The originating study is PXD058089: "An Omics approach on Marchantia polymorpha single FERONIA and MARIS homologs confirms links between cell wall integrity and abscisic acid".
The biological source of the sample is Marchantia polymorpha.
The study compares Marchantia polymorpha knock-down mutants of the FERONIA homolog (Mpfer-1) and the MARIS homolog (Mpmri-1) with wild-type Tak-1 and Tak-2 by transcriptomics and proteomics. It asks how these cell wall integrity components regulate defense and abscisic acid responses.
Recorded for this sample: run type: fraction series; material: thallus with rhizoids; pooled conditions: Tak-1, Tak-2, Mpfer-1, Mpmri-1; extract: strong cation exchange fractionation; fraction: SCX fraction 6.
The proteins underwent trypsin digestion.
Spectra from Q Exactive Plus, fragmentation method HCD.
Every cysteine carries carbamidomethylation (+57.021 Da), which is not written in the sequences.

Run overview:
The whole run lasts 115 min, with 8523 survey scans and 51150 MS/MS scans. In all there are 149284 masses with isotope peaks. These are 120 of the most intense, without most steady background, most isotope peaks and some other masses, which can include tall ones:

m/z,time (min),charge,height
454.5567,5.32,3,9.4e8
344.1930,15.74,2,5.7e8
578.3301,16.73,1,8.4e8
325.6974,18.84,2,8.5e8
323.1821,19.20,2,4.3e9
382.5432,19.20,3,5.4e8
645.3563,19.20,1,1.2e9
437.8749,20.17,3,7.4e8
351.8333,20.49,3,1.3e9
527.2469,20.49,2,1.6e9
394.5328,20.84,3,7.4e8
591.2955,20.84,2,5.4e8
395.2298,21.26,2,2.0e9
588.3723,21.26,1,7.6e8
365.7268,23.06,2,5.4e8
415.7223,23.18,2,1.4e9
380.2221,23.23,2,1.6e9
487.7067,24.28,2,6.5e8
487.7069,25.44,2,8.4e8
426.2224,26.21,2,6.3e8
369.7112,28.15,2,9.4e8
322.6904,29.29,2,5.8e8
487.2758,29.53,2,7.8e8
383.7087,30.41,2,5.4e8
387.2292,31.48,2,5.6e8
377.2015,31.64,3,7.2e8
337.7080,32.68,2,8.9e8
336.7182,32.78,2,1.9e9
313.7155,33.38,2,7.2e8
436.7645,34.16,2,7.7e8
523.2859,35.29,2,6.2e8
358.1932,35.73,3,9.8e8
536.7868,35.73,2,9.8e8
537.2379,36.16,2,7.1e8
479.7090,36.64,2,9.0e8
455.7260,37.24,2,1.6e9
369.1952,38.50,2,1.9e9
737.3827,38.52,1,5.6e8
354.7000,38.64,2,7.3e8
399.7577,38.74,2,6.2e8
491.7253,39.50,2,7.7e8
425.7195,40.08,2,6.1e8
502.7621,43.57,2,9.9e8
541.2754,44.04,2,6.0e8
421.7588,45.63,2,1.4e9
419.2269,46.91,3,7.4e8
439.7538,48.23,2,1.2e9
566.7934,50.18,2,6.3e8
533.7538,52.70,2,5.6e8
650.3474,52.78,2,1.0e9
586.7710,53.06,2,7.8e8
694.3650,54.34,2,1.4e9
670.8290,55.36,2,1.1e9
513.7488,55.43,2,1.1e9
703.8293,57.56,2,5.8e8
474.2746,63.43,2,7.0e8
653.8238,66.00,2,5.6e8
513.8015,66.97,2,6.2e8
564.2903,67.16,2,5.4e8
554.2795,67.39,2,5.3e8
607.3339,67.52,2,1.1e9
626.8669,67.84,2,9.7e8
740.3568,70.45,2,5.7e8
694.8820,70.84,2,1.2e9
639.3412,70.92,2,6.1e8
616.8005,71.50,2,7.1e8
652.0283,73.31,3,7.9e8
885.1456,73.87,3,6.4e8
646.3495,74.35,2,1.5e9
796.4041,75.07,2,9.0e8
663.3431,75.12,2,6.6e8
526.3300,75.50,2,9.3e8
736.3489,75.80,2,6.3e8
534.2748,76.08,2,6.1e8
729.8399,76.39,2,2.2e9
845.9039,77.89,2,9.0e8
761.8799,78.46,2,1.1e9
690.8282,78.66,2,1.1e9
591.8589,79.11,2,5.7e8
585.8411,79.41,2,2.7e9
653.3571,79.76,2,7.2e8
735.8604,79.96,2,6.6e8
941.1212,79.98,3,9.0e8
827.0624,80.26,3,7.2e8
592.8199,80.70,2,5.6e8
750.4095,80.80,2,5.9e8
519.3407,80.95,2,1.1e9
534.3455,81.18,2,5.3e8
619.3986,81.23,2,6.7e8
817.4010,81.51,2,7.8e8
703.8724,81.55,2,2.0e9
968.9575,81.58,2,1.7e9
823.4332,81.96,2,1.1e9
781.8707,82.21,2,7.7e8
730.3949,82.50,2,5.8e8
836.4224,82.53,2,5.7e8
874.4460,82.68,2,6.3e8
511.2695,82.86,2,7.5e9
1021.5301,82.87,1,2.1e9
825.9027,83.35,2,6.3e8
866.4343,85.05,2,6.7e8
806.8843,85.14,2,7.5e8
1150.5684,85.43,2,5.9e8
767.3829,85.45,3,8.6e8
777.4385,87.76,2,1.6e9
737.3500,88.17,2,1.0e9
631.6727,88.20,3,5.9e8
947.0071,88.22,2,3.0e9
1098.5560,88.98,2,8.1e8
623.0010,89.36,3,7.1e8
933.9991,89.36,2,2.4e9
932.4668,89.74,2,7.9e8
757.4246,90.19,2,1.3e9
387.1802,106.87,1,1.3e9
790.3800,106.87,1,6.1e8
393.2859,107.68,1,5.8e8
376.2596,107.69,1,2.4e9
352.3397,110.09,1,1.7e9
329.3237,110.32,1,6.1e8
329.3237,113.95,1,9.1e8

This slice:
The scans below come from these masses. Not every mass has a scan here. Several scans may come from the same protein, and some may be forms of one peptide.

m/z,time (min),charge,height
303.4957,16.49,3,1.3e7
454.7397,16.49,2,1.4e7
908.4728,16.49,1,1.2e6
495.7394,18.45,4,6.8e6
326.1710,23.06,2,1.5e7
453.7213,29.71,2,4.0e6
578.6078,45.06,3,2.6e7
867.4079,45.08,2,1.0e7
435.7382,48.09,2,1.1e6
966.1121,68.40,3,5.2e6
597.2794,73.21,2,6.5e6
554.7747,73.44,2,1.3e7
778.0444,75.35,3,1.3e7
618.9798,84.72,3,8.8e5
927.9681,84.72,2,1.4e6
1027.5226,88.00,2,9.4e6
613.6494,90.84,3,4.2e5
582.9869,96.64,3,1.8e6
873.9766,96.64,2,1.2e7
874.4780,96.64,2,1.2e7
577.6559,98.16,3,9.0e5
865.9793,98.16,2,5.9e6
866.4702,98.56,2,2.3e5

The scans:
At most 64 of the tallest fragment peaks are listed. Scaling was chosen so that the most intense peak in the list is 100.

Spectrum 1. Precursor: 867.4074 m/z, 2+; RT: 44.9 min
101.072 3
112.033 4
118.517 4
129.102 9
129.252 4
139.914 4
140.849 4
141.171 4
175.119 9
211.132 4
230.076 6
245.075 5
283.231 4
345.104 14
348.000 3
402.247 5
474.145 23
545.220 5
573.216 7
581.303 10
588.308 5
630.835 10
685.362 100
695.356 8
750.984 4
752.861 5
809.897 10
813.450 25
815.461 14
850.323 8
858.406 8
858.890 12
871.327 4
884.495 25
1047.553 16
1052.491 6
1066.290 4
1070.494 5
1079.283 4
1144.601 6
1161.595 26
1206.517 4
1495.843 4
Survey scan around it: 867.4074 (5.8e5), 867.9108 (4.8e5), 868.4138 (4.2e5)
Interpretation: DNDEVNYAKPGENLR (prob. 0.99)
Protein: Tr-type G domain-containing protein (Mp_1g00820, A0AAF6AK27)
Peak assignments: 175.119 -> y1, 230.076 -> b2, 245.075 -> internal DE, 345.104 -> b3, 402.247 -> y3, 474.145 -> b4, 545.220 -> a5, 573.216 -> b5, 581.303 -> y10^2, 588.308 -> y5, 630.835 -> y11^2, 685.362 -> y6, 695.356 -> y12^2, 752.861 -> y13^2, 809.897 -> y14^2, 813.450 -> y7, 850.323 -> b7, 858.406 -> prec-H2O^2, 858.890 -> prec-NH3^2, 884.495 -> y8, 1047.553 -> y9, 1161.595 -> y10

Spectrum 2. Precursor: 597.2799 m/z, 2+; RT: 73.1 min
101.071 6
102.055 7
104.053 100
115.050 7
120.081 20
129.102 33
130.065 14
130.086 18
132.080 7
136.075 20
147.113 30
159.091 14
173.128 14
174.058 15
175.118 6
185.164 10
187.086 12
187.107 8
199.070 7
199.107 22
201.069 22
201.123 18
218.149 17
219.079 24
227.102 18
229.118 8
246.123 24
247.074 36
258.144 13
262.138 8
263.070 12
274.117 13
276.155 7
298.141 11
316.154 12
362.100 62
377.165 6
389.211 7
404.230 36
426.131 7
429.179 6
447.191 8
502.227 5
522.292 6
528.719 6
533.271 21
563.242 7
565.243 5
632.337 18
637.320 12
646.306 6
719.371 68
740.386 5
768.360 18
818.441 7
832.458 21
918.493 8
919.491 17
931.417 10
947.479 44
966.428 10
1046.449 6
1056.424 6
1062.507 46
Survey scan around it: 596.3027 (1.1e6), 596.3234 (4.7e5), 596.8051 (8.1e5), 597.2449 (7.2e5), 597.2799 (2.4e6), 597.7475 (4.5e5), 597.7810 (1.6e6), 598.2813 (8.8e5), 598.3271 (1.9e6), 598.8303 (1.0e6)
Interpretation: MDDLSVEWAK (prob. 0.99)
Protein: Tr-type G domain-containing protein (Mp_1g00820, A0AAF6AK27)
Peak assignments: 102.055 -> imm(E), 104.053 -> imm(M), 129.102 -> y1-H2O, 130.086 -> y1-NH3, 147.113 -> y1, 159.091 -> imm(W), 187.107 -> internal SV, 201.123 -> y2-NH3, 218.149 -> y2, 219.079 -> a2, 229.118 -> internal DL, 247.074 -> b2, 362.100 -> b3, 404.230 -> y3, 502.227 -> internal SVEW, 533.271 -> y4, 632.337 -> y5, 719.371 -> y6, 832.458 -> y7, 947.479 -> y8, 1062.507 -> y9
Further peaks fit a co-eluting peptide: M(ox)DYMDFVEK (2+), giving 263.070 -> b2, 276.155 -> y2, 426.131 -> b3, 522.292 -> y4, 637.320 -> y5, 768.360 -> y6, 931.417 -> y7, 1046.449 -> y8

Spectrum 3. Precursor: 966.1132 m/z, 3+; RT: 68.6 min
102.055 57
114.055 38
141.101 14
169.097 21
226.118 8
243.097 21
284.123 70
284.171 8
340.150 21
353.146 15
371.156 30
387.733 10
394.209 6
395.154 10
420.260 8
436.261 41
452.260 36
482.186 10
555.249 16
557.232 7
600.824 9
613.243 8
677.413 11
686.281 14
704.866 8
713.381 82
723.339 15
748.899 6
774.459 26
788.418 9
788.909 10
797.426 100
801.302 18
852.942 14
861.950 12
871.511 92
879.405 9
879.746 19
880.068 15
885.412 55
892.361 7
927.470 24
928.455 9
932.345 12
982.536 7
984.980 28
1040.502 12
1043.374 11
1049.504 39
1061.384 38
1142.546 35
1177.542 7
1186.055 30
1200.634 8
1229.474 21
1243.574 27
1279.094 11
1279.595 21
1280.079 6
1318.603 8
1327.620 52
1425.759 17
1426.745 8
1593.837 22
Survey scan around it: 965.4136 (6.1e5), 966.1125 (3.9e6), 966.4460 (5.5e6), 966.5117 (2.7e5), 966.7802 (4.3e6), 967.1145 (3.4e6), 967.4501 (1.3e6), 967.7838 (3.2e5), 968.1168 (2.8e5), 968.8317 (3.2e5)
Interpretation: (ac)-AEPADSWEDMEPAPQSNQPPPKPAHK (prob. 0.99)
Protein: Tr-type G domain-containing protein (Mp_1g00820, A0AAF6AK27)
Peak assignments: 102.055 -> imm(E), 114.055 -> b1, 141.101 -> internal PA-CO, 169.097 -> internal PA, 226.118 -> internal PQ, 243.097 -> b2, 284.123 -> internal PAD, 284.171 -> y2, 340.150 -> b3, 371.156 -> internal PADS, 387.733 -> y7^2, 394.209 -> internal PAPQ, 420.260 -> internal PPPK, 436.261 -> y8^2, 452.260 -> y4, 555.249 -> internal PQSNQ, 557.232 -> internal PADSW, 600.824 -> y11^2, 613.243 -> b6, 677.413 -> y6, 686.281 -> internal PADSWE, 704.866 -> y13-NH3^2, 713.381 -> y13^2, 748.899 -> y14^2, 774.459 -> y7, 788.418 -> y15-H2O^2, 788.909 -> y15-NH3^2, 797.426 -> y15^2, 852.942 -> y16-H2O^2, 861.950 -> y16^2, 871.511 -> y8, 885.412 -> y24^3, 927.470 -> y17^2, 982.536 -> y9-NH3, 984.980 -> y18^2, 1040.502 -> y19-H2O^2, 1049.504 -> y19^2, 1142.546 -> y20^2, 1177.542 -> y21-NH3^2, 1186.055 -> y21^2, 1200.634 -> y11, 1243.574 -> y22^2, 1279.094 -> y23^2, 1279.595 -> y23^2 isotope, 1318.603 -> y24-H2O^2, 1327.620 -> y24^2, 1425.759 -> y13, 1593.837 -> y15

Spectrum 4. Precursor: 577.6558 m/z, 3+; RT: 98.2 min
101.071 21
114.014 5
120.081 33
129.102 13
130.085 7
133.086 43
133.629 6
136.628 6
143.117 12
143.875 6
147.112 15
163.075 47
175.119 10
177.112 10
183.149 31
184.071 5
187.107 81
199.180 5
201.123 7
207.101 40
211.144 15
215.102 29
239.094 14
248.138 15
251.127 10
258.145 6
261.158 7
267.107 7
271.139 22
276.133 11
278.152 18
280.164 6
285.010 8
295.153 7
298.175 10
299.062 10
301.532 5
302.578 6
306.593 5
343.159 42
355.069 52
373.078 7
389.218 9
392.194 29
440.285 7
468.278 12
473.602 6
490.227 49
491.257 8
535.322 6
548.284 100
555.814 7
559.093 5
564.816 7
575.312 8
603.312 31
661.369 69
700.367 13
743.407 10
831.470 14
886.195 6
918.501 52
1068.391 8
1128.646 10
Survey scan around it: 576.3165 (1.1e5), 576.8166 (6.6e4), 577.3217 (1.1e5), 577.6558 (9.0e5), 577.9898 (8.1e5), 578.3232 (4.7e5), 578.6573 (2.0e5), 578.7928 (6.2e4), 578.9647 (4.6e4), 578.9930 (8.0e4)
Interpretation: DVQFLPISGLLGVNMK (prob. 0.99)
Protein: Tr-type G domain-containing protein (Mp_1g00820, A0AAF6AK27)
Peak assignments: 101.071 -> imm(Q), 120.081 -> imm(F), 129.102 -> y1-H2O, 130.085 -> y1-NH3, 147.112 -> y1, 183.149 -> internal LP-CO, 187.107 -> a2, 201.123 -> internal IS, 211.144 -> internal LP, 215.102 -> b2, 248.138 -> internal QF-CO, 258.145 -> internal ISG, 261.158 -> internal FL, 271.139 -> internal GVN, 276.133 -> internal QF, 278.152 -> y2, 280.164 -> internal PIS-H2O, 298.175 -> internal PIS, 343.159 -> b3, 389.218 -> internal QFL, 392.194 -> y3, 468.278 -> internal PISGL, 490.227 -> b4, 491.257 -> y4, 548.284 -> y5, 555.814 -> y11-H2O^2, 564.816 -> y11^2, 603.312 -> b5, 661.369 -> y6, 700.367 -> b6, 831.470 -> y8, 918.501 -> y9, 1128.646 -> y11

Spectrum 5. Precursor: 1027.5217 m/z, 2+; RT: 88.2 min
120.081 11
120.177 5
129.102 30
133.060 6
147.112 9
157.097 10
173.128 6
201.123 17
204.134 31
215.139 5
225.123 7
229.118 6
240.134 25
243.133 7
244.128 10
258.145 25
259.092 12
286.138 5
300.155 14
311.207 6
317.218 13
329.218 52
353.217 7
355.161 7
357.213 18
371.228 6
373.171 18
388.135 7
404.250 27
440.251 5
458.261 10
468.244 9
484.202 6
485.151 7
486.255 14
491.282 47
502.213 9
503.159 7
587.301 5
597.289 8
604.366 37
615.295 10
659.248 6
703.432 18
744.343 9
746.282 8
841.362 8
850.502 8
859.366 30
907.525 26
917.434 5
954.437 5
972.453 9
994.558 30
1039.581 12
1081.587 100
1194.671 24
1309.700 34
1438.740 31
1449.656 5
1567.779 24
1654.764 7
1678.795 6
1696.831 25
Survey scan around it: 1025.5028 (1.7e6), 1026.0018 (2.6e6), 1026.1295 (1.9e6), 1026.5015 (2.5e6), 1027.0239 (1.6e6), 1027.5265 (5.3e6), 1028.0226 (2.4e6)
Interpretation: LSGVEEEDISSGFVLSSLGK isolated at M+1 (prob. 0.99)
Protein: Tr-type G domain-containing protein (Mp_1g00820, A0AAF6AK27)
Peak assignments: 120.081 -> imm(F), 129.102 -> y1-H2O, 147.112 -> y1, 157.097 -> internal GV, 173.128 -> a2, 201.123 -> b2, 204.134 -> y2, 229.118 -> internal VE, 240.134 -> b3-H2O, 244.128 -> internal SGV, 258.145 -> b3, 259.092 -> internal EE, 286.138 -> internal GVE, 317.218 -> y3, 329.218 -> a4, 357.213 -> b4, 373.171 -> internal SGVE, 388.135 -> internal EEE, 404.250 -> y4, 458.261 -> a5, 468.244 -> b5-H2O, 486.255 -> b5, 491.282 -> y5, 503.159 -> internal EEED, 587.301 -> a6, 597.289 -> b6-H2O, 604.366 -> y6, 615.295 -> b6, 703.432 -> y7, 744.343 -> b7, 841.362 -> b8-H2O, 850.502 -> y8, 859.366 -> b8, 907.525 -> y9, 954.437 -> b9-H2O, 972.453 -> b9, 994.558 -> y10, 1081.587 -> y11, 1194.671 -> y12, 1309.700 -> y13, 1438.740 -> y14, 1567.779 -> y15, 1696.831 -> y16

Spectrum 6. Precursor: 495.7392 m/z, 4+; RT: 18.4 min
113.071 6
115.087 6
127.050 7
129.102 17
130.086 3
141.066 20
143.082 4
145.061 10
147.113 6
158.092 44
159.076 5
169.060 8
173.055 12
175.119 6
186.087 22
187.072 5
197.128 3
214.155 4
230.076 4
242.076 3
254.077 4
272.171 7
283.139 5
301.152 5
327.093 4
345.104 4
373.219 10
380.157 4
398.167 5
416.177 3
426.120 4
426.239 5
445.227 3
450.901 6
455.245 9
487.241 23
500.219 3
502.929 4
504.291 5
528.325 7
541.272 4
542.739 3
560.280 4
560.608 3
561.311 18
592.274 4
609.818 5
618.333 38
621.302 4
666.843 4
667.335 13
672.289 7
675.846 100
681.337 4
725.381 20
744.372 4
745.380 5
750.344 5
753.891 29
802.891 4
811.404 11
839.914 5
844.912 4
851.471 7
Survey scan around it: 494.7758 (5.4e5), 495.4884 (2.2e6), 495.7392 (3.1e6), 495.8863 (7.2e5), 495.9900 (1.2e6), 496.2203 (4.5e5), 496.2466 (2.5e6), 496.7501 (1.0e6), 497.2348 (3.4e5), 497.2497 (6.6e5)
Interpretation: no confident match

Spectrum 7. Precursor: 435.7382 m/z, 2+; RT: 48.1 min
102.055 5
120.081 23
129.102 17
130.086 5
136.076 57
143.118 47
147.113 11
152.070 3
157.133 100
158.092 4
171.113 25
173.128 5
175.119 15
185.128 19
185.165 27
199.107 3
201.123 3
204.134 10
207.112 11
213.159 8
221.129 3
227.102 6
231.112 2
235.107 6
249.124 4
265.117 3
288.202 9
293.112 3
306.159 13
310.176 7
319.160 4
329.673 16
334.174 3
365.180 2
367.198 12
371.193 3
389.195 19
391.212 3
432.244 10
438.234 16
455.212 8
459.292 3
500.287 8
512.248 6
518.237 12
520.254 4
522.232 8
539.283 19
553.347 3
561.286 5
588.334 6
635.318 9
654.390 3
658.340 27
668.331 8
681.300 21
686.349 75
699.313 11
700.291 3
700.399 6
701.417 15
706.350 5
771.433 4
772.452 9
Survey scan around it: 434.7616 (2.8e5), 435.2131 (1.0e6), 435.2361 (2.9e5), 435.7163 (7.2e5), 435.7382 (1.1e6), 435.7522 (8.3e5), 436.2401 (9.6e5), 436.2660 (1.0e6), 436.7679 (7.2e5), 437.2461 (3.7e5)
Interpretation: AIFTAGYK (prob. 0.99)
Protein: Tr-type G domain-containing protein (Mp_1g00820, A0AAF6AK27)
Peak assignments: 120.081 -> imm(F), 129.102 -> y1-H2O, 130.086 -> y1-NH3, 136.076 -> imm(Y), 147.113 -> y1, 157.133 -> a2, 185.128 -> b2, 221.129 -> internal FT-CO, 231.112 -> internal FT-H2O, 249.124 -> internal FT, 310.176 -> y2, 367.198 -> y3, 391.212 -> y7-H2O^2, 438.234 -> y4, 539.283 -> y5, 686.349 -> y6, 706.350 -> b7-H2O

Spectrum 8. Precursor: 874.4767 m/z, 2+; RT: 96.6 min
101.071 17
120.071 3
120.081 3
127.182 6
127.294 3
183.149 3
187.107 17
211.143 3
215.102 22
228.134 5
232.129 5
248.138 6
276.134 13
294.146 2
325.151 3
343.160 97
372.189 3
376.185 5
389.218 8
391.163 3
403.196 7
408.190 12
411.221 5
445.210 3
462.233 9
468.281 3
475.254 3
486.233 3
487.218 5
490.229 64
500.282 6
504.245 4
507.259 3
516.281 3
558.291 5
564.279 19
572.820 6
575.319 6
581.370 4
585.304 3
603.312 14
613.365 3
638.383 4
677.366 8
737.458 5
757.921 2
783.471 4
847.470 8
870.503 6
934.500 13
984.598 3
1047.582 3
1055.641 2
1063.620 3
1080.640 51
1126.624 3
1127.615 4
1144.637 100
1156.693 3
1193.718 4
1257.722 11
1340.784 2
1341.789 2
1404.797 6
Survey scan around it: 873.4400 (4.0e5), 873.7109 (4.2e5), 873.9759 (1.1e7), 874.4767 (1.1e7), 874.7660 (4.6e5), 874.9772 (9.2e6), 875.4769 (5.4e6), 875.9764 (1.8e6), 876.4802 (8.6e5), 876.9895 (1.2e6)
Interpretation: DVQFLPISGLLGVNM(ox)K isolated at M+1 (prob. 0.99)
Protein: Tr-type G domain-containing protein (Mp_1g00820, A0AAF6AK27)
Peak assignments: 101.071 -> imm(Q), 120.081 -> imm(F), 183.149 -> internal LP-CO, 187.107 -> a2, 211.143 -> internal LP, 215.102 -> b2, 228.134 -> internal VQ, 248.138 -> internal QF-CO, 276.134 -> internal QF, 294.146 -> y2, 325.151 -> b3-H2O, 343.160 -> b3, 389.218 -> internal QFL, 391.163 -> y3-NH3, 408.190 -> y3, 462.233 -> a4, 468.281 -> internal PISGL, 490.229 -> b4, 500.282 -> y5-CH4SO, 507.259 -> y4, 564.279 -> y5, 572.820 -> y11^2, 575.319 -> a5, 585.304 -> b5-H2O, 603.312 -> b5, 613.365 -> y6-CH4SO, 677.366 -> y6, 757.921 -> y14-H2O^2, 783.471 -> y8-CH4SO, 847.470 -> y8, 870.503 -> y9-CH4SO, 934.500 -> y9, 1047.582 -> y10, 1080.640 -> y11-CH4SO, 1126.624 -> y11-H2O, 1127.615 -> y11-NH3, 1144.637 -> y11, 1193.718 -> y12-CH4SO, 1257.722 -> y12, 1340.784 -> y13-CH4SO, 1341.789 -> y13-CH4SO isotope, 1404.797 -> y13

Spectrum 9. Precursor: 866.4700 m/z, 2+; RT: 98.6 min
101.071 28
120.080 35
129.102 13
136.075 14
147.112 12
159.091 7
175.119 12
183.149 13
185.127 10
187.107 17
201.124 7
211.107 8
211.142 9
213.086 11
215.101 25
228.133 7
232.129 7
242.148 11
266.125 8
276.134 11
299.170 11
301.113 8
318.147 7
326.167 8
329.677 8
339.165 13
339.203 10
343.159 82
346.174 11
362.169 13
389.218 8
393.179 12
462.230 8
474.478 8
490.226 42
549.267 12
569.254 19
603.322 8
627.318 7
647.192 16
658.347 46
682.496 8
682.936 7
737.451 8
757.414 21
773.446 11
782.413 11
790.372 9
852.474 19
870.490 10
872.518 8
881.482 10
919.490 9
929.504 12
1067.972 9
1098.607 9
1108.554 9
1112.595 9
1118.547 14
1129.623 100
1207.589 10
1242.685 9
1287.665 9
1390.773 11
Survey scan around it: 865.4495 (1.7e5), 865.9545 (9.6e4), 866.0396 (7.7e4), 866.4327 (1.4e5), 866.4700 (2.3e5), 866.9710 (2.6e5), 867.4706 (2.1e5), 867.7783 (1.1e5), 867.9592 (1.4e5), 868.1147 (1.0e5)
Compared with scan 4, this peptide measures about 0.98 Da heavier. The peaks in common include that scan's b2, b3, b4 and y1. Shifted by that mass: scan 4's y3 to 393.179, y5 to 549.267, y9 to 919.490, y11 to 1129.623.
Interpretation: DVQFLPISGLLGVN(deam)MK (prob. 0.90)
Protein: Tr-type G domain-containing protein (Mp_1g00820, A0AAF6AK27)
Peak assignments: 101.071 -> imm(Q), 120.080 -> imm(F), 129.102 -> y1-H2O, 147.112 -> y1, 187.107 -> a2, 215.101 -> b2, 343.159 -> b3, 389.218 -> internal QFL, 393.179 -> y3, 462.230 -> a4, 490.226 -> b4, 549.267 -> y5, 919.490 -> y9, 1112.595 -> y11-NH3, 1129.623 -> y11

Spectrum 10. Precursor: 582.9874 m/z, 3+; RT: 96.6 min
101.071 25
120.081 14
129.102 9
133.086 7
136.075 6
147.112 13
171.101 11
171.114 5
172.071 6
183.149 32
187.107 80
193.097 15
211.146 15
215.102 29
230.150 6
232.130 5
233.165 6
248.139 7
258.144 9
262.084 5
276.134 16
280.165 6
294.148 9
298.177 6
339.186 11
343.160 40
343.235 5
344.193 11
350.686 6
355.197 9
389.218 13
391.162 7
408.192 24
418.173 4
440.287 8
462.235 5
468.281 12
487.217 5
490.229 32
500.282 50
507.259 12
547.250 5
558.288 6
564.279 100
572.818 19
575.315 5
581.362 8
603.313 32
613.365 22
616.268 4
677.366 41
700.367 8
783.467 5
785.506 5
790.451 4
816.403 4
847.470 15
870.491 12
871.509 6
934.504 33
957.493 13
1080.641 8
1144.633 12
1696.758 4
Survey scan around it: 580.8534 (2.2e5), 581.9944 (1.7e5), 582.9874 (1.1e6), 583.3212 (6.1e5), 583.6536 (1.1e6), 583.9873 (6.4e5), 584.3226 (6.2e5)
Against scan 4, this peptide measures about 15.99 Da heavier. Shared peaks include scan 4's b2, b3, b4, b5, b6 and y1. Shifted by that mass: that scan's y2 to 294.148, y3 to 408.192, y4 to 507.259, y5 to 564.279, y6 to 677.366.
Interpretation: DVQFLPISGLLGVNM(ox)K (prob. 0.99)
Protein: Tr-type G domain-containing protein (Mp_1g00820, A0AAF6AK27)
Peak assignments: 101.071 -> imm(Q), 120.081 -> imm(F), 129.102 -> y1-H2O, 147.112 -> y1, 171.114 -> internal GL, 183.149 -> internal LP-CO, 187.107 -> a2, 211.146 -> internal LP, 215.102 -> b2, 230.150 -> y2-CH4SO, 248.139 -> internal QF-CO, 258.144 -> internal ISG, 262.084 -> internal NM(ox), 276.134 -> internal QF, 280.165 -> internal PIS-H2O, 294.148 -> y2, 298.177 -> internal PIS, 339.186 -> y6^2, 343.160 -> b3, 344.193 -> y3-CH4SO, 355.197 -> internal PISG, 389.218 -> internal QFL, 391.162 -> y3-NH3, 408.192 -> y3, 418.173 -> internal GVNM(ox), 462.235 -> a4, 468.281 -> internal PISGL, 490.229 -> b4, 500.282 -> y5-CH4SO, 507.259 -> y4, 547.250 -> y5-NH3, 564.279 -> y5, 572.818 -> y11^2, 575.315 -> a5, 581.362 -> internal PISGLL, 603.313 -> b5, 613.365 -> y6-CH4SO, 677.366 -> y6, 700.367 -> b6, 783.467 -> y8-CH4SO, 790.451 -> y7, 847.470 -> y8, 934.504 -> y9, 957.493 -> b9, 1080.641 -> y11-CH4SO, 1144.633 -> y11

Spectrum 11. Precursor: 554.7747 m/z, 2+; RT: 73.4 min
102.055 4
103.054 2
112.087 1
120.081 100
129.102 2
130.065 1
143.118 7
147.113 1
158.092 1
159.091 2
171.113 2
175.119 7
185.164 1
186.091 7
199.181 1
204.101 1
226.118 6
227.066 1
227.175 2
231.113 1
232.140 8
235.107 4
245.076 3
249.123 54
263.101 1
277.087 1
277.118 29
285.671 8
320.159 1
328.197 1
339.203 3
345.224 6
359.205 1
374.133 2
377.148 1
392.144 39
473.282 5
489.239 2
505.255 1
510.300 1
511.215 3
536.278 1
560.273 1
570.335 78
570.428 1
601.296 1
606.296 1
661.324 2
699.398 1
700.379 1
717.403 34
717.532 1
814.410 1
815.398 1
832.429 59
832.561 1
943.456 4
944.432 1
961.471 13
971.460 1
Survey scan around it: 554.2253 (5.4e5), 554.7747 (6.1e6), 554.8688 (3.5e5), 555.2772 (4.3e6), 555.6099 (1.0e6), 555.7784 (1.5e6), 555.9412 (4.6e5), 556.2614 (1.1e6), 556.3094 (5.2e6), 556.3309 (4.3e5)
Interpretation: FEDFPQLGR (prob. 0.99)
Protein: Tr-type G domain-containing protein (Mp_1g00820, A0AAF6AK27)
Peak assignments: 102.055 -> imm(E), 112.087 -> imm(R-NH3), 120.081 -> imm(F), 143.118 -> internal LG-CO, 158.092 -> y1-NH3, 171.113 -> internal LG, 175.119 -> y1, 226.118 -> internal PQ, 227.066 -> internal ED-H2O, 232.140 -> y2, 235.107 -> internal DF-CO, 245.076 -> internal ED, 249.123 -> a2, 263.101 -> internal DF, 277.118 -> b2, 285.671 -> y5^2, 328.197 -> y3-NH3, 339.203 -> internal PQL, 345.224 -> y3, 359.205 -> y6^2, 374.133 -> b3-H2O, 392.144 -> b3, 473.282 -> y4, 570.335 -> y5, 700.379 -> y6-NH3, 717.403 -> y6, 815.398 -> y7-NH3, 832.429 -> y7, 943.456 -> y8-H2O, 961.471 -> y8

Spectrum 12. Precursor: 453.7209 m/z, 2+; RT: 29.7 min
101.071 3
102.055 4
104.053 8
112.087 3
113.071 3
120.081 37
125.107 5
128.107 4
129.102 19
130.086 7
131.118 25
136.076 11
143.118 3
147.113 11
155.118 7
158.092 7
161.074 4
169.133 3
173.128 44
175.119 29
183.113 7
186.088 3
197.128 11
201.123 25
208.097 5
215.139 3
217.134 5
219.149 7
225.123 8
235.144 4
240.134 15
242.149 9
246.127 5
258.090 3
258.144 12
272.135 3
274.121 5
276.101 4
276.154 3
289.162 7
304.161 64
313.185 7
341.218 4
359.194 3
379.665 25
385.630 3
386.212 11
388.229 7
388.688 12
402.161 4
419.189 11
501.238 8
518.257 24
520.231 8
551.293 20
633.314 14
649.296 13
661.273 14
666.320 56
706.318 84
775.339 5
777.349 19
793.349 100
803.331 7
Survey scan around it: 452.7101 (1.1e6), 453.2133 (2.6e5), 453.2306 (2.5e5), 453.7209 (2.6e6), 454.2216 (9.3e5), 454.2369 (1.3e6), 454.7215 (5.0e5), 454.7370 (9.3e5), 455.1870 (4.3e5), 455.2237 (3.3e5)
Interpretation: LSGMVDER (prob. 0.99)
Protein: Tr-type G domain-containing protein (Mp_1g00820, A0AAF6AK27)
Peak assignments: 102.055 -> imm(E), 104.053 -> imm(M), 112.087 -> imm(R-NH3), 158.092 -> y1-NH3, 173.128 -> a2, 175.119 -> y1, 183.113 -> b2-H2O, 201.123 -> b2, 240.134 -> b3-H2O, 258.090 -> internal SGM-H2O, 258.144 -> b3, 276.101 -> internal SGM, 304.161 -> y2, 402.161 -> y3-NH3, 419.189 -> y3, 518.257 -> y4, 649.296 -> y5, 706.318 -> y6, 775.339 -> y7-H2O, 793.349 -> y7

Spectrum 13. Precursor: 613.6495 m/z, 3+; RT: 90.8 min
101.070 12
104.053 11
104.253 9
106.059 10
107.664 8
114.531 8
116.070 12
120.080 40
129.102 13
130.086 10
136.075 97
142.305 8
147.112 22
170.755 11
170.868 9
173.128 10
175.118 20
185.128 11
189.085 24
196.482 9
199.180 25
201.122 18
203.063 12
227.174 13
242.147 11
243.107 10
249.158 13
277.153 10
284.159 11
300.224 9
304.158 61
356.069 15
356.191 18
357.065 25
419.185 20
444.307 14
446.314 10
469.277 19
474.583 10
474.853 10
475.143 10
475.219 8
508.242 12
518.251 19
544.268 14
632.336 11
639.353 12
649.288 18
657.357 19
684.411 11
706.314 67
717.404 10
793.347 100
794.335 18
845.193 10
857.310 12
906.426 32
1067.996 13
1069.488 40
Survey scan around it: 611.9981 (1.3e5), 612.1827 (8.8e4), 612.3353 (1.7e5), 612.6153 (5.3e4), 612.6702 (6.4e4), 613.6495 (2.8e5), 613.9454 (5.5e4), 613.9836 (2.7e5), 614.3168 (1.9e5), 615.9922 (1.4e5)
Compared with scan 12, this peptide measures about 932.50 Da heavier. The peaks in common include scan 12's y1, y2, y3, y4, y5, y6 and y7.
Interpretation: STIGGQILYLSGMVDER (prob. 0.99)
Protein: Tr-type G domain-containing protein (Mp_1g00820, A0AAF6AK27)
Peak assignments: 101.070 -> imm(Q), 104.053 -> imm(M), 136.075 -> imm(Y), 173.128 -> internal LS-CO, 175.118 -> y1, 189.085 -> b2, 199.180 -> internal IL-CO, 201.122 -> internal LS, 227.174 -> internal IL, 242.147 -> internal QI, 243.107 -> internal GGQ, 249.158 -> internal LY-CO, 277.153 -> internal LY, 284.159 -> b3-H2O, 304.158 -> y2, 356.191 -> internal IGGQ, 419.185 -> y3, 518.251 -> y4, 544.268 -> b6, 649.288 -> y5, 657.357 -> b7, 706.314 -> y6, 793.347 -> y7, 906.426 -> y8, 1069.488 -> y9

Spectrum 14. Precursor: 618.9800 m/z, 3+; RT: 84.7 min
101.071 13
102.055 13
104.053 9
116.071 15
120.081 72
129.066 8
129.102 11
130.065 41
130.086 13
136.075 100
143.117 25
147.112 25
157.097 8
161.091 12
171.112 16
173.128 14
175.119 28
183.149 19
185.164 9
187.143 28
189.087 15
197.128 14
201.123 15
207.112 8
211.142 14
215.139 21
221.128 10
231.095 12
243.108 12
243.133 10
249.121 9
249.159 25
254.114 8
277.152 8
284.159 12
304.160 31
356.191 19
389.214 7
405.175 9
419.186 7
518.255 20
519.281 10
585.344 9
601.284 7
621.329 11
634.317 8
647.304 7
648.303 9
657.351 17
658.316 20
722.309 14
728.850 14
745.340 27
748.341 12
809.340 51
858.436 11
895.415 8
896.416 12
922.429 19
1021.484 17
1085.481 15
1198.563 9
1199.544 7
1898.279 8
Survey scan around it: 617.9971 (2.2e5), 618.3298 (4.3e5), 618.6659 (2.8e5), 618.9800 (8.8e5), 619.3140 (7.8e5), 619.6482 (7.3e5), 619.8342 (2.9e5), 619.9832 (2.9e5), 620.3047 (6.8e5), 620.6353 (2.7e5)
Relative to scan 13, the neutral mass is about 15.99 Da heavier. The peaks in common include that scan's b2, b7, y1, y2, y3 and y4. Shifted by that mass: that scan's y6 to 722.309, y7 to 809.340, y8 to 922.429, y9 to 1085.481.
Interpretation: STIGGQILYLSGM(ox)VDER (prob. 0.99)
Protein: Tr-type G domain-containing protein (Mp_1g00820, A0AAF6AK27)
Peak assignments: 101.071 -> imm(Q), 102.055 -> imm(E), 104.053 -> imm(M), 136.075 -> imm(Y), 161.091 -> a2, 175.119 -> y1, 189.087 -> b2, 243.108 -> internal GGQ, 284.159 -> b3-H2O, 304.160 -> y2, 356.191 -> internal IGGQ, 405.175 -> y7^2, 419.186 -> y3, 518.255 -> y4, 657.351 -> b7, 658.316 -> y6-CH4SO, 722.309 -> y6, 745.340 -> y7-CH4SO, 809.340 -> y7, 922.429 -> y8, 1021.484 -> y9-CH4SO, 1085.481 -> y9, 1198.563 -> y10

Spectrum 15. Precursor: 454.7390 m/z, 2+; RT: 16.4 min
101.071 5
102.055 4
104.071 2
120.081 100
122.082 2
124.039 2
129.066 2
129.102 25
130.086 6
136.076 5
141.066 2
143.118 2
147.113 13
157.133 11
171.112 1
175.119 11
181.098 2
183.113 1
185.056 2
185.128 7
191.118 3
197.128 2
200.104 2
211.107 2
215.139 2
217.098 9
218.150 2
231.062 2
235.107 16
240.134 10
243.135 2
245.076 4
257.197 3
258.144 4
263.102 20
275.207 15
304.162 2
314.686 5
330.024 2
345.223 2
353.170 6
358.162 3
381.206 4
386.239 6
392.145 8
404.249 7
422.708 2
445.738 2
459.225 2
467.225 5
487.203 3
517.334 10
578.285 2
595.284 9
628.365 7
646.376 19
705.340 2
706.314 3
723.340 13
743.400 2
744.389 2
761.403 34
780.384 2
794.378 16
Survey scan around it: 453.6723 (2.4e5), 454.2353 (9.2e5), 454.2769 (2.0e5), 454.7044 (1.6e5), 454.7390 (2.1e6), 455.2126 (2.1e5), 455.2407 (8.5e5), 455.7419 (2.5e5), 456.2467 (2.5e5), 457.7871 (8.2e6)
Interpretation: FDEIEKK (prob. 0.99)
Protein: Tr-type G domain-containing protein (Mp_1g00820, A0AAF6AK27)
Peak assignments: 102.055 -> imm(E), 120.081 -> imm(F), 129.102 -> y1-H2O, 130.086 -> y1-NH3, 147.113 -> y1, 215.139 -> internal EI-CO, 235.107 -> a2, 240.134 -> internal EK-H2O, 243.135 -> internal EI, 245.076 -> internal DE, 257.197 -> y2-H2O, 258.144 -> internal EK, 263.102 -> b2, 275.207 -> y2, 314.686 -> y5-H2O^2, 358.162 -> internal DEI, 381.206 -> y6^2, 386.239 -> y3-H2O, 392.145 -> b3, 404.249 -> y3, 445.738 -> prec-H2O^2, 487.203 -> internal DEIE, 517.334 -> y4, 628.365 -> y5-H2O, 646.376 -> y5, 761.403 -> y6

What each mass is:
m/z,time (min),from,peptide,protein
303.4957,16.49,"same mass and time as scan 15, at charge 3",FDEIEKK,Tr-type G domain-containing protein (A0AAF6AK27)
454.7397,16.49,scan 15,FDEIEKK,Tr-type G domain-containing protein (A0AAF6AK27)
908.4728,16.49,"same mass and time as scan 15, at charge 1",FDEIEKK,Tr-type G domain-containing protein (A0AAF6AK27)
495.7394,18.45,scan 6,no label,-
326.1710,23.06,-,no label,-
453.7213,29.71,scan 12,LSGMVDER,Tr-type G domain-containing protein (A0AAF6AK27)
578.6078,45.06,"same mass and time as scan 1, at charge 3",DNDEVNYAKPGENLR,Tr-type G domain-containing protein (A0AAF6AK27)
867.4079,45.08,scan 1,DNDEVNYAKPGENLR,Tr-type G domain-containing protein (A0AAF6AK27)
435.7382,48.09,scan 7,AIFTAGYK,Tr-type G domain-containing protein (A0AAF6AK27)
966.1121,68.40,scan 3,(ac)-AEPADSWEDMEPAPQSNQPPPKPAHK,Tr-type G domain-containing protein (A0AAF6AK27)
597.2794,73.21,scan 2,MDDLSVEWAK,Tr-type G domain-containing protein (A0AAF6AK27)
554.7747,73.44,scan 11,FEDFPQLGR,Tr-type G domain-containing protein (A0AAF6AK27)
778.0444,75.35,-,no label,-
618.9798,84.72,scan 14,STIGGQILYLSGM(ox)VDER,Tr-type G domain-containing protein (A0AAF6AK27)
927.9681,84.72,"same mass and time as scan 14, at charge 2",STIGGQILYLSGM(ox)VDER,Tr-type G domain-containing protein (A0AAF6AK27)
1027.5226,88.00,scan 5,LSGVEEEDISSGFVLSSLGK isolated at M+1,Tr-type G domain-containing protein (A0AAF6AK27)
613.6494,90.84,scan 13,STIGGQILYLSGMVDER,Tr-type G domain-containing protein (A0AAF6AK27)
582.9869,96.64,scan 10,DVQFLPISGLLGVNM(ox)K,Tr-type G domain-containing protein (A0AAF6AK27)
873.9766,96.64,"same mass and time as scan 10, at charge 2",DVQFLPISGLLGVNM(ox)K,Tr-type G domain-containing protein (A0AAF6AK27)
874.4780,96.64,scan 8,DVQFLPISGLLGVNM(ox)K isolated at M+1,Tr-type G domain-containing protein (A0AAF6AK27)
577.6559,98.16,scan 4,DVQFLPISGLLGVNMK,Tr-type G domain-containing protein (A0AAF6AK27)
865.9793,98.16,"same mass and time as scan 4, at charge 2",DVQFLPISGLLGVNMK,Tr-type G domain-containing protein (A0AAF6AK27)
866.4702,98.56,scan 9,DVQFLPISGLLGVN(deam)MK,Tr-type G domain-containing protein (A0AAF6AK27)

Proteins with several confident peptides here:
- Scans 1, 2, 3, 4, 5, 7, 8, 9, 10, 11, 12, 13, 14 and 15: 10 peptides of Tr-type G domain-containing protein (Mp_1g00820, A0AAF6AK27). These scans cover residues 2-27, 207-223, 341-350, 353-359, 374-389, 470-484, 487-506, 528-535 and 592-600 of its 624 residues.